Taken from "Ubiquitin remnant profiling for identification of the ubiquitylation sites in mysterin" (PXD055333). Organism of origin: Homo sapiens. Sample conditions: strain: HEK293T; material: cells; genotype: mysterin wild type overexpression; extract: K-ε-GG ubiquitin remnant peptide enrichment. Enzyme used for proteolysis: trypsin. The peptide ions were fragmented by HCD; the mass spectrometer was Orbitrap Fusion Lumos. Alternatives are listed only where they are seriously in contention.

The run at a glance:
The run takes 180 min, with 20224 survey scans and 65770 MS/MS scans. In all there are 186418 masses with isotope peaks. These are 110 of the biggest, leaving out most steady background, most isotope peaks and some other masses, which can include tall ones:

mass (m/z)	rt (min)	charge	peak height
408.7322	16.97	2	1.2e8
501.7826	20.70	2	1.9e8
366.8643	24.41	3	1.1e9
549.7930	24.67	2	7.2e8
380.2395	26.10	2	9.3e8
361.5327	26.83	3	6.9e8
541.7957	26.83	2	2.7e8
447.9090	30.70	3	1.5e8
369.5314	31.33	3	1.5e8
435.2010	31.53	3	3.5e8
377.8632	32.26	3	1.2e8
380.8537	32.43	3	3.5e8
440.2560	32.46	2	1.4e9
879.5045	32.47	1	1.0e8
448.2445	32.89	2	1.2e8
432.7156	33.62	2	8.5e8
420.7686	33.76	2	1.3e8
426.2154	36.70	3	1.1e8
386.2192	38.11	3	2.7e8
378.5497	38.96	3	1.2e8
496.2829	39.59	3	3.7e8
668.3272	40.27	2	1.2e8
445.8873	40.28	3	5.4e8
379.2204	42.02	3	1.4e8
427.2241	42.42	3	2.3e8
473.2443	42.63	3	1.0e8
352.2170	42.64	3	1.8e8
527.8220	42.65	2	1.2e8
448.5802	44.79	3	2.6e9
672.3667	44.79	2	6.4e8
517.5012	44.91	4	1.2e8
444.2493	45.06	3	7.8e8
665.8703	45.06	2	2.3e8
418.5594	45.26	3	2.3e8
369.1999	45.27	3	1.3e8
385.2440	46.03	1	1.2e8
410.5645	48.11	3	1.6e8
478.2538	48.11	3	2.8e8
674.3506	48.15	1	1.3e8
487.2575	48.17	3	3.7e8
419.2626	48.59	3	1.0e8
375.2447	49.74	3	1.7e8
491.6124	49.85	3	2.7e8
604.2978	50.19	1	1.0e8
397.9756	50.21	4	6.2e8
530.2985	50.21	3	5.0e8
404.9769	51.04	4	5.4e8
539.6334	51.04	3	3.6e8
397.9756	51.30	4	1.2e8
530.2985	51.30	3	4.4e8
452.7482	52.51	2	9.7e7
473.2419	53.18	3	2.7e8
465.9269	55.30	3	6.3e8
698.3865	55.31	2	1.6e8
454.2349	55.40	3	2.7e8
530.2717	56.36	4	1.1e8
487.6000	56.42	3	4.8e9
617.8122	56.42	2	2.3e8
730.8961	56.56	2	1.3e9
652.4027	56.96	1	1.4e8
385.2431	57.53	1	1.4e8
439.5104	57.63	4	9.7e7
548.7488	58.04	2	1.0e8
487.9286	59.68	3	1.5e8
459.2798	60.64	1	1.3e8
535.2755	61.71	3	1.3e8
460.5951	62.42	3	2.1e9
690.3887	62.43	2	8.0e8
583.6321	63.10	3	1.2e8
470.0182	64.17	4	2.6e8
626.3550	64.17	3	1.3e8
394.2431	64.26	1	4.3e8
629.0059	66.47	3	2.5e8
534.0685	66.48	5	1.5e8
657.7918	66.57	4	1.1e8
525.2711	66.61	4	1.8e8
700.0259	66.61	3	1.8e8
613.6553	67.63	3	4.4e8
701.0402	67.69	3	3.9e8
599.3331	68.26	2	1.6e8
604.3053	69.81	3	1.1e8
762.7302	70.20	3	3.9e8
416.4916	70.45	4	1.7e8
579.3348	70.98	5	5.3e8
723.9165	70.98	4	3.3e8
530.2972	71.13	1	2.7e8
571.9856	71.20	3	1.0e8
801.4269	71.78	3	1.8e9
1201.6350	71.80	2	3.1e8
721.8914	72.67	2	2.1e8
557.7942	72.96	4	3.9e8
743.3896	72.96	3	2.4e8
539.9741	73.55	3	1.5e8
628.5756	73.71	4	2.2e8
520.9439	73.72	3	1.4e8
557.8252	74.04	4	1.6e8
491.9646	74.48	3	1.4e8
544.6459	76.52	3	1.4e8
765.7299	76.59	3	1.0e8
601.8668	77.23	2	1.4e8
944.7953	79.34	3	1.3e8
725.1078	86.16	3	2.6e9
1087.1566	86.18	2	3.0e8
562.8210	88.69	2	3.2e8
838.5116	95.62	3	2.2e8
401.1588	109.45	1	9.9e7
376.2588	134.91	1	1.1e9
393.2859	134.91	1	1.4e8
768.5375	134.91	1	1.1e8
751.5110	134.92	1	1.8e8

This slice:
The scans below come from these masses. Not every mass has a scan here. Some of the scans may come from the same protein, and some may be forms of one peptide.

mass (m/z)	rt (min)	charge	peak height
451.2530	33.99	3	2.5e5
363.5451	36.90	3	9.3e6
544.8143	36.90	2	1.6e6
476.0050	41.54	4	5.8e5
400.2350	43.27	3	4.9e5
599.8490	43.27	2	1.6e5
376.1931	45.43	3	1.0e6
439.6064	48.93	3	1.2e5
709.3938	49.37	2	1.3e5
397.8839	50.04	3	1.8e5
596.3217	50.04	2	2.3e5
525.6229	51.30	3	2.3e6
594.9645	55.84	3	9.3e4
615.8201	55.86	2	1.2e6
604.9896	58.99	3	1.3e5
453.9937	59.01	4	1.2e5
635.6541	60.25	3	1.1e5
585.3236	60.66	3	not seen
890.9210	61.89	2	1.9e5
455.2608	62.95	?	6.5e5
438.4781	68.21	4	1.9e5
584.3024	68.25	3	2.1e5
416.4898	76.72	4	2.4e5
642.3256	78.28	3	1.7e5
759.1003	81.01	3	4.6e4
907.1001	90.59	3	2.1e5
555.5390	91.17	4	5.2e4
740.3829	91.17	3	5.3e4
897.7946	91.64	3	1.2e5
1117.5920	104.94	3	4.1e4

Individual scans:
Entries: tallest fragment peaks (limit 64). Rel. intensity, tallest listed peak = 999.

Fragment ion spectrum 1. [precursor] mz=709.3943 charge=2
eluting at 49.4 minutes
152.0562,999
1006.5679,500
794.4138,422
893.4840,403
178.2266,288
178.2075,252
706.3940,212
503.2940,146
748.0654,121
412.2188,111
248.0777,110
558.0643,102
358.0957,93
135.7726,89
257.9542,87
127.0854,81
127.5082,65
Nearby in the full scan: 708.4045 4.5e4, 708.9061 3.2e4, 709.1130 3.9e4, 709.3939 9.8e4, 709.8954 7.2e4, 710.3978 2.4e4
Assignments:
503.2940	y(4)
794.4138	y(6) +YQ
893.4840	y(7) +V
1006.5679	y(8) +L
412.2188	b(5)
127.0854	a(2)
Peptide matches:
#1 GPSGLLVYQGK(+114.04)GK, probability 80%
#2 GPSGLLVYQGKGK(+114.04), probability 10%
Positional isomers that this scan does not fully resolve.
Protein: NADH-cytochrome b5 reductase 3 (CYB5R3, P00387)

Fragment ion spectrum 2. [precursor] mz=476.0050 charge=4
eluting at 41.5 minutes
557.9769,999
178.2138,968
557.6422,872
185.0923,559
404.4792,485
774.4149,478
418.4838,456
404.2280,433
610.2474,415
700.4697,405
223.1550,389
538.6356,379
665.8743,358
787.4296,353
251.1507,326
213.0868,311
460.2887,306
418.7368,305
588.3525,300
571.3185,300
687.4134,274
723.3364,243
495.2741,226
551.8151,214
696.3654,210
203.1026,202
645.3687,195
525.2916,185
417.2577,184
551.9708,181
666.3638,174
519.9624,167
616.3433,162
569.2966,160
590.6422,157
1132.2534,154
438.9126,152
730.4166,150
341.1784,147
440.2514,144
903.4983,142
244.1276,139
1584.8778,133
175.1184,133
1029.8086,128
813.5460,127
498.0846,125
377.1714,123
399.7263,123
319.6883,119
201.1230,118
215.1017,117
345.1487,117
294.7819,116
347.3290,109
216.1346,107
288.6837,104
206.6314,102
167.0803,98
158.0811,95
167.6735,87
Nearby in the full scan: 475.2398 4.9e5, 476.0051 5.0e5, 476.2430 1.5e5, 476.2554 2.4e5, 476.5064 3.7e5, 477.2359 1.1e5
Assignments:
175.1184	y(1) +R
417.2577	y(2) +K(+114.04)
645.3687	y(4) +EV
774.4149	y(5) +E
495.2741	y(7)++ +SK
551.8151	y(8)++ +L
616.3433	y(9)++ +E
665.8743	y(10)++ +V
787.4296	y(12)++ +DK
525.2916	y(12)+++
557.6422	y(13)+++ +P
418.4838	y(13)++++
213.0868	b(2)-H2O
203.1026	a(2)
440.2514	internal PDKV
569.2966	internal PDKVE
418.7368	y(13)++++ isotope
557.9769	y(13)+++ isotope
Peptide matches:
#1 ETPDKVELSKEEVK(+114.04)R, probability 99%
Protein: Periodic tryptophan protein 1 homolog (PWP1, Q13610)

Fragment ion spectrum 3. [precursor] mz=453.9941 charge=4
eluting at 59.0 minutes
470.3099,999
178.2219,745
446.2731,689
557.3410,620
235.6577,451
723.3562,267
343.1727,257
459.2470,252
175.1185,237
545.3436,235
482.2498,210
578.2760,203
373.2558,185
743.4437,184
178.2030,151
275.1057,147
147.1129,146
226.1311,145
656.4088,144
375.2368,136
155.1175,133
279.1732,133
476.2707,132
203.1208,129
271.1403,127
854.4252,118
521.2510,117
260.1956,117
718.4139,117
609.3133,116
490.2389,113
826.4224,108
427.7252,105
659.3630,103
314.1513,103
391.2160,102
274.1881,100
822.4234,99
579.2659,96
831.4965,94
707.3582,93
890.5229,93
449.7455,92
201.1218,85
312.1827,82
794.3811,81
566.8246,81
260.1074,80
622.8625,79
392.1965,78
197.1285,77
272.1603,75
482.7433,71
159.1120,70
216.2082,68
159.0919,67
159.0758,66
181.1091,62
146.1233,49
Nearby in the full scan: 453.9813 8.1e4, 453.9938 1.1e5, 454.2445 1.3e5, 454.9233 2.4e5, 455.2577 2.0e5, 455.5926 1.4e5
Assignments:
175.1185	y(1) +R
375.2368	y(3) +SL
446.2731	y(4) +A
545.3436	y(5) +V
343.1727	b(5)++
521.2510	b(8)++ +PVC(+57.02)
578.2760	b(9)++ +N
449.7455	precursor-NH3++++
Peptide matches:
#1 FGK(+114.04)THPVC(+57.02)NLVASLR, probability 99%
Protein: Ubiquitin conjugation factor E4 B (UBE4B, O95155)

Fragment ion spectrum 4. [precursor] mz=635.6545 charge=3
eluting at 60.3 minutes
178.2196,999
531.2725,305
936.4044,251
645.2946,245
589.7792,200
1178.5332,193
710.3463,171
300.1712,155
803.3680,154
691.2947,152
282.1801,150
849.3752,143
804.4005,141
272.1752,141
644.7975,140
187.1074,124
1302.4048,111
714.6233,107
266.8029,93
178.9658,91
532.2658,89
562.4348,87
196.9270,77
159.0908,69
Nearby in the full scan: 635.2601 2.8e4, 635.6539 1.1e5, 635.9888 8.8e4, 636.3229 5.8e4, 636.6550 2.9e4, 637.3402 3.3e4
Assignments:
531.2725	y(4)
691.2947	y(5) +C(+57.02)
849.3752	y(7) +GT
936.4044	y(8) +S
1178.5332	y(9) +K(+114.04)
589.7792	y(9)++
710.3463	y(11)++ +LQ
187.1074	b(2) +VS
644.7975	y(10)-H2O++
645.2946	y(10)-NH3++
282.1801	b(3)-H2O
272.1752	internal IW-CO
300.1712	internal IW
159.0908	immonium W
Peptide matches:
#1 VSIWLQK(+114.04)SGTC(+57.02)PVC(+57.02)R, probability 99%
Protein: E3 ubiquitin-protein ligase Praja-1 (PJA1, Q8NG27) (or a close relative)

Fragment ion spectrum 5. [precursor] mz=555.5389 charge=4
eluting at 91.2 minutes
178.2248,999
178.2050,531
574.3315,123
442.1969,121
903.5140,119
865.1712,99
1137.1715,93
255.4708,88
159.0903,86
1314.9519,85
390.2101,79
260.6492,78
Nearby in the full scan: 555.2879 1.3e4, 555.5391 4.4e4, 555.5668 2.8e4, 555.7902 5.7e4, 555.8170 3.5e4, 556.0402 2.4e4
Assignments:
390.2101	y(3) +SQR
574.3315	y(5) +AL
903.5140	y(7) +SK(+114.04)
Peptide matches:
#1 M(+15.99)DKVGDALEEVLSK(+114.04)ALSQR, probability 45%
#2 M(+15.99)DK(+114.04)VGDALEEVLSKALSQR, probability 15%
Positional isomers that this scan does not fully resolve.
Protein: Growth arrest and DNA damage-inducible protein GADD45 alpha (GADD45A, P24522), if the peptide is right

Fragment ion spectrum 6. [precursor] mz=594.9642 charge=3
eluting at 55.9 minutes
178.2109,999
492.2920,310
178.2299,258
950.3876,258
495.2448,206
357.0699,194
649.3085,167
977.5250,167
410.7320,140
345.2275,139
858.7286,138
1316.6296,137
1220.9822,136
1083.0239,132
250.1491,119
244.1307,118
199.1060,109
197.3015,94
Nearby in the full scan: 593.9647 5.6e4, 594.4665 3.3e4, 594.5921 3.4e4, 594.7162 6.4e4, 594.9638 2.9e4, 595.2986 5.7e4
Assignments:
345.2275	y(3) +AVR
492.2920	y(4) +F
950.3876	b(8)
Peptide matches:
#1 FRTDEADDVK(+114.04)FAVR, probability 60%
Protein: Ribosome quality control complex subunit NEMF (NEMF, O60524), if the peptide is right

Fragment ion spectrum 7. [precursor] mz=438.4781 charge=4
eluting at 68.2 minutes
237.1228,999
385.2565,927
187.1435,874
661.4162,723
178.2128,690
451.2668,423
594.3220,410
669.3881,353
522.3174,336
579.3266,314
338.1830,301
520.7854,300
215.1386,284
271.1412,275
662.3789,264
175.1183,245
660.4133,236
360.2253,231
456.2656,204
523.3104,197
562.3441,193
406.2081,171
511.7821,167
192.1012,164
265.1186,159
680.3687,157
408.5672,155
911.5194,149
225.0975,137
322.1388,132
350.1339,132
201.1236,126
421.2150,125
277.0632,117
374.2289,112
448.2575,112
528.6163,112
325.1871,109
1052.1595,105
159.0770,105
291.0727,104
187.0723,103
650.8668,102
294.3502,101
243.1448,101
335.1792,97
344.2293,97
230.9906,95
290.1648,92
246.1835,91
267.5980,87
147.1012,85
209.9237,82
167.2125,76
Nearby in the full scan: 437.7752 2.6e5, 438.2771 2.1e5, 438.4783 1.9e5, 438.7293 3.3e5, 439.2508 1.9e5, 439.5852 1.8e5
Assignments:
175.1183	y(1) +R
385.2565	y(3) +PI
522.3174	y(4) +H
669.3881	y(5) +F
911.5194	y(6) +K(+114.04)
456.2656	y(6)++
520.7854	y(7)++ +E
594.3220	y(8)++ +F
650.8668	y(9)++ +I
265.1186	b(2) +TY
322.1388	b(3) +G
511.7821	y(7)-H2O++
237.1228	a(2)
350.1339	internal YGE
Peptide matches:
#1 TYGEIFEK(+114.04)FHPIR, probability 99%
Protein: NADH dehydrogenase [ubiquinone] 1 subunit C2 (NDUFC2, O95298)

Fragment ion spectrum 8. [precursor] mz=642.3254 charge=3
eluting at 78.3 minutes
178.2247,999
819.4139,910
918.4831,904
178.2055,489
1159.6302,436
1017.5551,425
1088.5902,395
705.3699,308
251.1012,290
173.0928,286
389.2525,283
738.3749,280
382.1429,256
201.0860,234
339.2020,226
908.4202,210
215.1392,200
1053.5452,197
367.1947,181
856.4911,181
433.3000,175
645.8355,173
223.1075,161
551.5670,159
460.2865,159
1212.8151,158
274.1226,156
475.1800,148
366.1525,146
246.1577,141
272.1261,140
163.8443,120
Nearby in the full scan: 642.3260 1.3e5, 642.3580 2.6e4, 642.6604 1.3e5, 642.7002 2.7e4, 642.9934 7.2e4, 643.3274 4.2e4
Assignments:
389.2525	y(2) +K(+114.04)K
705.3699	y(5) +ANM
819.4139	y(6) +N
918.4831	y(7) +V
1017.5551	y(8) +V
1088.5902	y(9) +A
1159.6302	y(10) +A
645.8355	y(11)++ +M
201.0860	b(2) +EA
272.1261	b(3) +A
908.4202	b(9)
367.1947	b(4)-H2O
173.0928	a(2)
223.1075	internal SY-CO
251.1012	internal SY
274.1226	internal MAA
382.1429	internal SYM
Peptide matches:
#1 EAALSYMAAVVNANMK(+114.04)K, probability 98%
Protein: Ubiquitin conjugation factor E4 B (UBE4B, O95155)

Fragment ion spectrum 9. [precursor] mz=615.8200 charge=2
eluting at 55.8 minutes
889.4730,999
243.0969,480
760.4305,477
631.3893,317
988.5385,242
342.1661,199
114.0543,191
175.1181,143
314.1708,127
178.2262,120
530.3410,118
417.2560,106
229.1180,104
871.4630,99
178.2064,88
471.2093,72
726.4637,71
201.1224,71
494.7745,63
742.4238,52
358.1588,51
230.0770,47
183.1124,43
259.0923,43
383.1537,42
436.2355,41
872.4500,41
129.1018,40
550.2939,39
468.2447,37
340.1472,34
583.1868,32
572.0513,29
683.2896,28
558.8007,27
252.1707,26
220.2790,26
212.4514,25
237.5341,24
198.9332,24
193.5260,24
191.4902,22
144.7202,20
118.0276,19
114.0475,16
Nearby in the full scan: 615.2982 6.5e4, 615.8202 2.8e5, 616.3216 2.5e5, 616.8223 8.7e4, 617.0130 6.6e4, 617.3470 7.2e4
Assignments:
175.1181	y(1) +R
417.2560	y(2) +K(+114.04)
530.3410	y(3) +L
631.3893	y(4) +T
760.4305	y(5) +E
889.4730	y(6) +E
988.5385	y(7) +V
494.7745	y(7)++
114.0543	b(1) +(+42.01)-A
243.0969	b(2) +E
342.1661	b(3) +V
471.2093	b(4) +E
742.4238	y(5)-H2O
871.4630	y(6)-H2O
872.4500	y(6)-NH3
436.2355	y(6)-H2O++
550.2939	y(8)-H2O++
683.2896	b(6)-H2O
314.1708	a(3)
201.1224	internal EV-CO
229.1180	internal EV
259.0923	internal EE
340.1472	internal EVE-H2O
358.1588	internal EVE
Peptide matches:
#1 (+42.01)-AEVEETLK(+114.04)R, probability 99%
Protein: Dynein light chain roadblock-type 1 (DYNLRB1, Q9NP97) (or a close relative)

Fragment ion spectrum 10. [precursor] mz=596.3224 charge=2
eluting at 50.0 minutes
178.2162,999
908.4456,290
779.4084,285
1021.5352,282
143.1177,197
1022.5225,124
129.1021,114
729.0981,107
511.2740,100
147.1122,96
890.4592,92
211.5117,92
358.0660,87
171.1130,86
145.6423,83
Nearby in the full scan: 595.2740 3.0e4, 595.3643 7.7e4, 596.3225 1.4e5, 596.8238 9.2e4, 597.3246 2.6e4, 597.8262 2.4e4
Assignments:
147.1122	y(1) +K
779.4084	y(5)
908.4456	y(6) +E
1021.5352	y(7) +L
511.2740	y(7)++
171.1130	b(2) +GL
129.1021	y(1)-H2O
143.1177	a(2)
Peptide matches:
#1 GLLEK(+114.04)DFQK, probability 98%
Protein: Serine hydroxymethyltransferase, cytosolic (SHMT1, P34896)

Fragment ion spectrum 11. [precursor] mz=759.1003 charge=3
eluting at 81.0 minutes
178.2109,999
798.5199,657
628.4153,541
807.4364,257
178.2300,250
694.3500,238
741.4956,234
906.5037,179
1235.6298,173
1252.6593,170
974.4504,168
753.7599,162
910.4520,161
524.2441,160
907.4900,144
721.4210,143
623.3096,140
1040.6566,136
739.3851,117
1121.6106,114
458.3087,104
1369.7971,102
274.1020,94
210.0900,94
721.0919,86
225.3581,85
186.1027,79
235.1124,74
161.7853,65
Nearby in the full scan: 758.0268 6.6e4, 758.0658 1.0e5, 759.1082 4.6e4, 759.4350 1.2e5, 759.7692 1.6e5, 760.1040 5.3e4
Assignments:
458.3087	y(4)
628.4153	y(6) +GL
741.4956	y(7) +I
798.5199	y(8) +G
1040.6566	y(9) +K(+114.04)
1369.7971	y(13)
274.1020	b(3) +(+42.01)-SSG
524.2441	b(5) +IH
623.3096	b(6) +V
694.3500	b(7) +A
807.4364	b(8) +L
906.5037	b(9) +V
1121.6106	b(12) +TGG
1235.6298	b(13) +N
739.3851	b(14)++ +K(+114.04)
Peptide matches:
#1 (+42.01)-SSGIHVALVTGGNK(+114.04)GIGLAIVR, probability 99%
Protein: Carbonyl reductase [NADPH] 1 (CBR1, P16152)

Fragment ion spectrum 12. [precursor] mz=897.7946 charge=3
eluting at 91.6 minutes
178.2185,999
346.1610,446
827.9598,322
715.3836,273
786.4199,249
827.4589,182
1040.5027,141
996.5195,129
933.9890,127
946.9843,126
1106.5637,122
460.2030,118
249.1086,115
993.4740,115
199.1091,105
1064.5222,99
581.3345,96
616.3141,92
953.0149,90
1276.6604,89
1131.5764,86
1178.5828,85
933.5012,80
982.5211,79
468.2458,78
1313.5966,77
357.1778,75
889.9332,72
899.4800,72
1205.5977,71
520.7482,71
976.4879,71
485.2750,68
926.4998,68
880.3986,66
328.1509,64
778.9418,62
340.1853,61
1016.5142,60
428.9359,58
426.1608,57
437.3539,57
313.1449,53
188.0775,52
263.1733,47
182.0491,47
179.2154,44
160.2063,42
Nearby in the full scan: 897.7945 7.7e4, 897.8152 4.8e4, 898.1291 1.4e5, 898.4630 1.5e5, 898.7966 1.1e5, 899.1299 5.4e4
Assignments:
249.1086	y(2) +TE
346.1610	y(3) +P
460.2030	y(4) +N
485.2750	b(4)
616.3141	b(5) +M
715.3836	b(6) +V
786.4199	b(7) +A
328.1509	y(3)-H2O
468.2458	b(4)-NH3
357.1778	internal NEI
Peptide matches:
#1 KNEIMVAPDK(+114.04)DYFLIVIQNPTE, probability 90%
Protein: Dynein light chain roadblock-type 1 (DYNLRB1, Q9NP97)

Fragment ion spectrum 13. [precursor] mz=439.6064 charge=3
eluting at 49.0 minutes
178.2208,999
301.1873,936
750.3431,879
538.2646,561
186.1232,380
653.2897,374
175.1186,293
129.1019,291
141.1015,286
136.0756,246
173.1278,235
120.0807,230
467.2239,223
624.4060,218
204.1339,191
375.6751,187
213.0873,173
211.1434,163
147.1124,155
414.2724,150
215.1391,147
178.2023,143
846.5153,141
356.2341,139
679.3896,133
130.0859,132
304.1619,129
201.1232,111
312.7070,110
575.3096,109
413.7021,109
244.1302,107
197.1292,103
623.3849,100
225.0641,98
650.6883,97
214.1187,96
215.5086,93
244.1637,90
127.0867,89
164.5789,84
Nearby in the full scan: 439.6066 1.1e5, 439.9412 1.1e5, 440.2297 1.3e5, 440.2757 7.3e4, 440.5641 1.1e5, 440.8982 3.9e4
Assignments:
147.1124	y(1) +K
204.1339	y(2) +G
301.1873	y(3) +P
414.2724	y(4) +I
624.4060	y(6) +PL
312.7070	y(6)++
129.1019	y(1)-H2O
130.0859	y(1)-NH3
186.1232	y(2)-H2O
Peptide matches:
#1 K(+114.04)IHVTPLIPGK, probability 99%
Protein: Cleavage stimulation factor subunit 2 tau variant (CSTF2T, Q9H0L4)

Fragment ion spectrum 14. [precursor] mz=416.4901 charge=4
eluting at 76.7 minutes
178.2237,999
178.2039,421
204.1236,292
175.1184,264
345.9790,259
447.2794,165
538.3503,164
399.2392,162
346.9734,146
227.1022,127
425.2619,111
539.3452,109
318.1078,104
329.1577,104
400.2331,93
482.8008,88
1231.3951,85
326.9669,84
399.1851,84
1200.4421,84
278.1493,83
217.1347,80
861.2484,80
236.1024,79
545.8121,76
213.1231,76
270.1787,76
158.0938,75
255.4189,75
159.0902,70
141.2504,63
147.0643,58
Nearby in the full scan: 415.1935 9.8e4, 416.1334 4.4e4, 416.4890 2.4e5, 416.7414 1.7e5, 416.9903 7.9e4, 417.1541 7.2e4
Assignments:
175.1184	y(1) +R
425.2619	y(3) +LH
538.3503	y(4) +I
447.2794	y(6)++ +LK(+114.04)
482.8008	y(7)++ +A
539.3452	y(8)++ +I
158.0938	y(1)-NH3
217.1347	a(2)
Peptide matches:
#1 IMDPEIALK(+114.04)ILHR, probability 99%
Protein: Cleavage stimulation factor subunit 2 tau variant (CSTF2T, Q9H0L4)

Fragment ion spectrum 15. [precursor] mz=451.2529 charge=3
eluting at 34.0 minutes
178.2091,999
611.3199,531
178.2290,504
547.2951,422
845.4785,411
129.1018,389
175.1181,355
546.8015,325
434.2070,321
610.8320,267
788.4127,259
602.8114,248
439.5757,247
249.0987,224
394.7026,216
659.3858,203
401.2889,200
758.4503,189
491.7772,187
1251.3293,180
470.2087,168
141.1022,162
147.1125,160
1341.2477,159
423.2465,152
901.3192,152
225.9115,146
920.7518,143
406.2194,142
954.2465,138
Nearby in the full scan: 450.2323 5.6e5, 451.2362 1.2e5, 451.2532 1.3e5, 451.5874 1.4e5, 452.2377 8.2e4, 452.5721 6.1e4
Assignments:
175.1181	y(1) +R
401.2889	y(3) +II
758.4503	y(5) +DK(+114.04)
845.4785	y(6) +S
423.2465	y(6)++
491.7772	y(7)++ +H
546.8015	y(8)-H2O++
547.2951	y(8)-NH3++
610.8320	y(9)-H2O++
611.3199	y(9)-NH3++
Peptide matches:
#1 LQQHSDK(+114.04)IIR, probability 99%
Protein: Dual specificity protein kinase TTK (TTK, P33981)

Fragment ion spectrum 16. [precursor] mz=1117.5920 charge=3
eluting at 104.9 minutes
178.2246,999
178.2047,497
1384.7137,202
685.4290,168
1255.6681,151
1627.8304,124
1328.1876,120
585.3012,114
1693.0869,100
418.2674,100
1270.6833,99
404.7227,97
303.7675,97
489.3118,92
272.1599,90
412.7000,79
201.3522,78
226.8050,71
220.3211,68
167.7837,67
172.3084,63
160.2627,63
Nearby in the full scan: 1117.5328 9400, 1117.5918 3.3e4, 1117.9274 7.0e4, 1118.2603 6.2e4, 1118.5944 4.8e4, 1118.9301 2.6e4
Assignments:
418.2674	y(4)
685.4290	y(7) +PVA
1255.6681	y(13)
1384.7137	y(14) +E
272.1599	b(3) +SAL
585.3012	b(6) +ANQ
Peptide matches:
#1 SALANQIDWTEIGLIVK(+114.04)EAQAQGDPVASAIK, probability 60%
Protein: Ribosome quality control complex subunit NEMF (NEMF, O60524), if the peptide is right

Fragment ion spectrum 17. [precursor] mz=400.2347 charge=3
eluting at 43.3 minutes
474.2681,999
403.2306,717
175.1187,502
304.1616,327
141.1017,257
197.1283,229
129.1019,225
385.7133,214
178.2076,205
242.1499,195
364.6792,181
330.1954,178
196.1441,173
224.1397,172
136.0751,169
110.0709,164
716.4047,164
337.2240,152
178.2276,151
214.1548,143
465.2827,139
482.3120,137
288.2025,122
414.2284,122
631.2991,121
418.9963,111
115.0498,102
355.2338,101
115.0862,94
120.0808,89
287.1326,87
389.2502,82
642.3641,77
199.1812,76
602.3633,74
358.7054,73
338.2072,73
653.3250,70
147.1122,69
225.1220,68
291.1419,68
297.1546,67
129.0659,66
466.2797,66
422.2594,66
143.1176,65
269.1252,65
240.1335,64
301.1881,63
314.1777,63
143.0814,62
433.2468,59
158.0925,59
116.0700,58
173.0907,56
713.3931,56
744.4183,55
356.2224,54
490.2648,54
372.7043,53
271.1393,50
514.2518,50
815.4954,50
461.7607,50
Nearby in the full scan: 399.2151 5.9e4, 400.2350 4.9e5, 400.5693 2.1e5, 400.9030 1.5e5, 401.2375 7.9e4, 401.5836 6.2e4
Assignments:
175.1187	y(1) +R
304.1616	y(2) +E
403.2306	y(3) +V
474.2681	y(4) +A
716.4047	y(5) +K(+114.04)
358.7054	y(5)++
242.1499	b(2) +QL
355.2338	b(3) +L
158.0925	y(1)-NH3
287.1326	y(2)-NH3
224.1397	b(2)-H2O
225.1220	b(2)-NH3
337.2240	b(3)-H2O
338.2072	b(3)-NH3
465.2827	b(4)-H2O
214.1548	a(2)
Peptide matches:
#1 QLLQK(+114.04)AVER, probability 99%
Protein: Dual specificity protein kinase TTK (TTK, P33981)

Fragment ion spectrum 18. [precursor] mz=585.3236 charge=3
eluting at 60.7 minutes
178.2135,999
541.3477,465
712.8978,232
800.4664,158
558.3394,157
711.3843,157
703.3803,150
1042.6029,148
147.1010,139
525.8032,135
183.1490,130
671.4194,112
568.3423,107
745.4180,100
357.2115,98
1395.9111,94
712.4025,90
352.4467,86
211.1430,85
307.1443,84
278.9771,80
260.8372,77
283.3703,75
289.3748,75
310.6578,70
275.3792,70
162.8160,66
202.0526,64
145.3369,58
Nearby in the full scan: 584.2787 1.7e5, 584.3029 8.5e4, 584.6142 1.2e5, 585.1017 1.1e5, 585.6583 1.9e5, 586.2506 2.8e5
Assignments:
558.3394	y(5)
671.4194	y(6) +L
800.4664	y(7) +E
1042.6029	y(8) +K(+114.04)
Peptide matches:
#1 QGSPLTQK(+114.04)ELAQLAR, probability 90%
Protein: Spastin (SPAST, Q9UBP0)

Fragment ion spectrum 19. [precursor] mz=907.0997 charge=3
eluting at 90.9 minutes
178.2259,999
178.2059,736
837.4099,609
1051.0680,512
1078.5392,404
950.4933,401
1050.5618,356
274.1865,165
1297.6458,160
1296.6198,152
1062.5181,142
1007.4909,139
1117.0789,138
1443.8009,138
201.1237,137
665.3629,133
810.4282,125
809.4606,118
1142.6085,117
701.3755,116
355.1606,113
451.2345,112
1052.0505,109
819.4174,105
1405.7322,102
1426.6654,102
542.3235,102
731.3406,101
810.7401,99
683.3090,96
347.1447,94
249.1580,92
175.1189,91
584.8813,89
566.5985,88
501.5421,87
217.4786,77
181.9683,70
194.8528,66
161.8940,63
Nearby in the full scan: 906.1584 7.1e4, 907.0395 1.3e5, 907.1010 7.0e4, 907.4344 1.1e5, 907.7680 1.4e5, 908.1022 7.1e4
Assignments:
175.1189	y(1) +R
451.2345	y(3) +EF
665.3629	y(5) +TI
837.4099	y(7) +GD
950.4933	y(8) +I
1078.5392	y(9) +Q
1296.6198	y(11) +SM
Peptide matches:
#1 FPAGGK(+114.04)MSQYLESMQIGDTIEFR, probability 90%
Protein: NADH-cytochrome b5 reductase 3 (CYB5R3, P00387)

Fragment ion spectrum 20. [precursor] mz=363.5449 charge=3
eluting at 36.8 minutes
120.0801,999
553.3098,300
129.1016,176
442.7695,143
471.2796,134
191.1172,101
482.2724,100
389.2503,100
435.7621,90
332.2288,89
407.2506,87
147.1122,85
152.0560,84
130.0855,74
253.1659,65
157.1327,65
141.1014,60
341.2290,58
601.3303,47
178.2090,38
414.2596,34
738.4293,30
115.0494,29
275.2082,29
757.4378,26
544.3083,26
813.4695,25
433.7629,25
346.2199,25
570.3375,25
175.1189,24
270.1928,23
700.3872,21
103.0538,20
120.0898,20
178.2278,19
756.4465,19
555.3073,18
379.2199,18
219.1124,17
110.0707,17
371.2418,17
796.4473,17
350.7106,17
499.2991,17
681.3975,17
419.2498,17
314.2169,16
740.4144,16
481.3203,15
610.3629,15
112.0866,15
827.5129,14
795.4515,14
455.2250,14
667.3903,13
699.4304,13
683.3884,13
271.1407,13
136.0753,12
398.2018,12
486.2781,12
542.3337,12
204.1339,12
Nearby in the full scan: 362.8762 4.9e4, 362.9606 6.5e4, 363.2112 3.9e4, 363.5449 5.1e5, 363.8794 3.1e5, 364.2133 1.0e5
Assignments:
147.1122	y(1) +K
389.2503	y(2) +K(+114.04)
601.3303	y(4) +PD
757.4378	y(5) +R
379.2199	y(5)++
435.7621	y(6)++ +I
471.2796	y(7)++ +A
219.1124	b(2) +FA
129.1016	y(1)-H2O
130.0855	y(1)-NH3
371.2418	y(2)-H2O
191.1172	a(2)
270.1928	internal IR
341.2290	internal AIR
455.2250	internal PDK(+114.04)
482.2724	internal IRPD
112.0866	immonium R-NH3
120.0801	immonium F
Peptide matches:
#1 FAIRPDK(+114.04)K, probability 99%
Protein: NADH-cytochrome b5 reductase 3 (CYB5R3, P00387)

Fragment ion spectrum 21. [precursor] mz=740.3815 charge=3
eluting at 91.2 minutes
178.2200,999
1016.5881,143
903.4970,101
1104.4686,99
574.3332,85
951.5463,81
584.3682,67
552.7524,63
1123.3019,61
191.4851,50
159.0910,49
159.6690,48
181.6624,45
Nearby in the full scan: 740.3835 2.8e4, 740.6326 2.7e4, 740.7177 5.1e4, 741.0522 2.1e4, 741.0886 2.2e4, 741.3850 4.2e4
Assignments:
574.3332	y(5)
903.4970	y(7) +SK(+114.04)
1016.5881	y(8) +L
1104.4686	b(10)
552.7524	b(10)++
Peptide matches:
#1 M(+15.99)DKVGDALEEVLSK(+114.04)ALSQR, probability 60%
Protein: Growth arrest and DNA damage-inducible protein GADD45 alpha (GADD45A, P24522), if the peptide is right

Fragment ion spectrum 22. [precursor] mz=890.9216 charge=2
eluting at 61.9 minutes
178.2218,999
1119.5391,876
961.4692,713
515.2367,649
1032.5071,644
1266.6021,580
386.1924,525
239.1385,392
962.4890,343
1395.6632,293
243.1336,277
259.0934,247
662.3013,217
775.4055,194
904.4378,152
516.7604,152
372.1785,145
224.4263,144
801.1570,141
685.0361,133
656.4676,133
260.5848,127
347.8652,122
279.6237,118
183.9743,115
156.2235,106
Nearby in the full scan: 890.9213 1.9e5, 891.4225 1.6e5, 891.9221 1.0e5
Assignments:
775.4055	y(5)
904.4378	y(6) +E
961.4692	y(7) +G
1032.5071	y(8) +A
516.7604	y(8)++
1119.5391	y(9) +S
1266.6021	y(10) +F
1395.6632	y(11) +E
386.1924	b(3) +(+42.01)-TLE
515.2367	b(4) +E
662.3013	b(5) +F
239.1385	b(2)-H2O
243.1336	internal LE
259.0934	internal EE
372.1785	internal LEE
Peptide matches:
#1 (+42.01)-TLEEFSAGEQK(+114.04)TER, probability 99%
Protein: Growth arrest and DNA damage-inducible protein GADD45 alpha (GADD45A, P24522)

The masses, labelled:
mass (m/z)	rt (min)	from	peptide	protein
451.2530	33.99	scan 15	LQQHSDK(+114.04)IIR	TTK
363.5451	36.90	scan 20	FAIRPDK(+114.04)K	CYB5R3
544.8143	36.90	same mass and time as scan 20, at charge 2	FAIRPDK(+114.04)K	CYB5R3
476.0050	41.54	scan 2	ETPDKVELSKEEVK(+114.04)R	PWP1
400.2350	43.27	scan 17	QLLQK(+114.04)AVER	TTK
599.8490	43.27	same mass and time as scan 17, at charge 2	QLLQK(+114.04)AVER	TTK
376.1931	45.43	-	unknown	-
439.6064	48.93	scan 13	K(+114.04)IHVTPLIPGK	CSTF2T
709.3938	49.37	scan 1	GPSGLLVYQGK(+114.04)GK (site uncertain)	CYB5R3
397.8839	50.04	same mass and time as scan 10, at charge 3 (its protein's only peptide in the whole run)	GLLEK(+114.04)DFQK	SHMT1 (rests on one peptide)
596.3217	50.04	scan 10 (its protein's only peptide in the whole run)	GLLEK(+114.04)DFQK	SHMT1 (rests on one peptide)
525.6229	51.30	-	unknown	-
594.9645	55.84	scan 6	FRTDEADDVK(+114.04)FAVR (uncertain)	NEMF, if the peptide is right
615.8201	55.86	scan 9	(+42.01)-AEVEETLK(+114.04)R	DYNLRB1 (or a close relative)
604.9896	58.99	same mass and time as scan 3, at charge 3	FGK(+114.04)THPVC(+57.02)NLVASLR	UBE4B
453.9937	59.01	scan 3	FGK(+114.04)THPVC(+57.02)NLVASLR	UBE4B
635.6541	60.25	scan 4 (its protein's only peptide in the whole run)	VSIWLQK(+114.04)SGTC(+57.02)PVC(+57.02)R	PJA1 (or a close relative) (rests on one peptide)
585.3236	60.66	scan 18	QGSPLTQK(+114.04)ELAQLAR	SPAST
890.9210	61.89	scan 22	(+42.01)-TLEEFSAGEQK(+114.04)TER	GADD45A
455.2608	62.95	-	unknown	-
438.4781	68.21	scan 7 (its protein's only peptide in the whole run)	TYGEIFEK(+114.04)FHPIR	NDUFC2 (rests on one peptide)
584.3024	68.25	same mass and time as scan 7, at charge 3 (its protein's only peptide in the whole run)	TYGEIFEK(+114.04)FHPIR	NDUFC2 (rests on one peptide)
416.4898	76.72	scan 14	IMDPEIALK(+114.04)ILHR	CSTF2T
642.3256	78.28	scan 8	EAALSYMAAVVNANMK(+114.04)K	UBE4B
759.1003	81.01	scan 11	(+42.01)-SSGIHVALVTGGNK(+114.04)GIGLAIVR	CBR1
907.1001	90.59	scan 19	FPAGGK(+114.04)MSQYLESMQIGDTIEFR	CYB5R3
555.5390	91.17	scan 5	M(+15.99)DKVGDALEEVLSK(+114.04)ALSQR (only a guess)	GADD45A, if the peptide is right
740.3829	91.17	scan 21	M(+15.99)DKVGDALEEVLSK(+114.04)ALSQR (uncertain)	GADD45A, if the peptide is right
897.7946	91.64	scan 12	KNEIMVAPDK(+114.04)DYFLIVIQNPTE	DYNLRB1
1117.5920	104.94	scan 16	SALANQIDWTEIGLIVK(+114.04)EAQAQGDPVASAIK (uncertain)	NEMF, if the peptide is right

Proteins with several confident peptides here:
- Scans 1, 19 and 20: 3 peptides of NADH-cytochrome b5 reductase 3 (CYB5R3, P00387). These scans cover residues 121-164 of its 301 residues.
- Scans 3 and 8: 2 peptides of Ubiquitin conjugation factor E4 B (UBE4B, O95155). These scans cover residues 556-570 and 655-671 of its 1302 residues.
- Scans 9 and 12: 2 peptides of Dynein light chain roadblock-type 1 (DYNLRB1, Q9NP97). These scans cover residues 2-10 and 75-96 of its 96 residues. 1 of the peptides could also come from a close relative.
- Scans 13 and 14: 2 peptides of Cleavage stimulation factor subunit 2 tau variant (CSTF2T, Q9H0L4). These scans cover residues 181-204 of its 616 residues.
- Scans 15 and 17: 2 peptides of Dual specificity protein kinase TTK (TTK, P33981). These scans cover residues 164-172 and 578-587 of its 857 residues.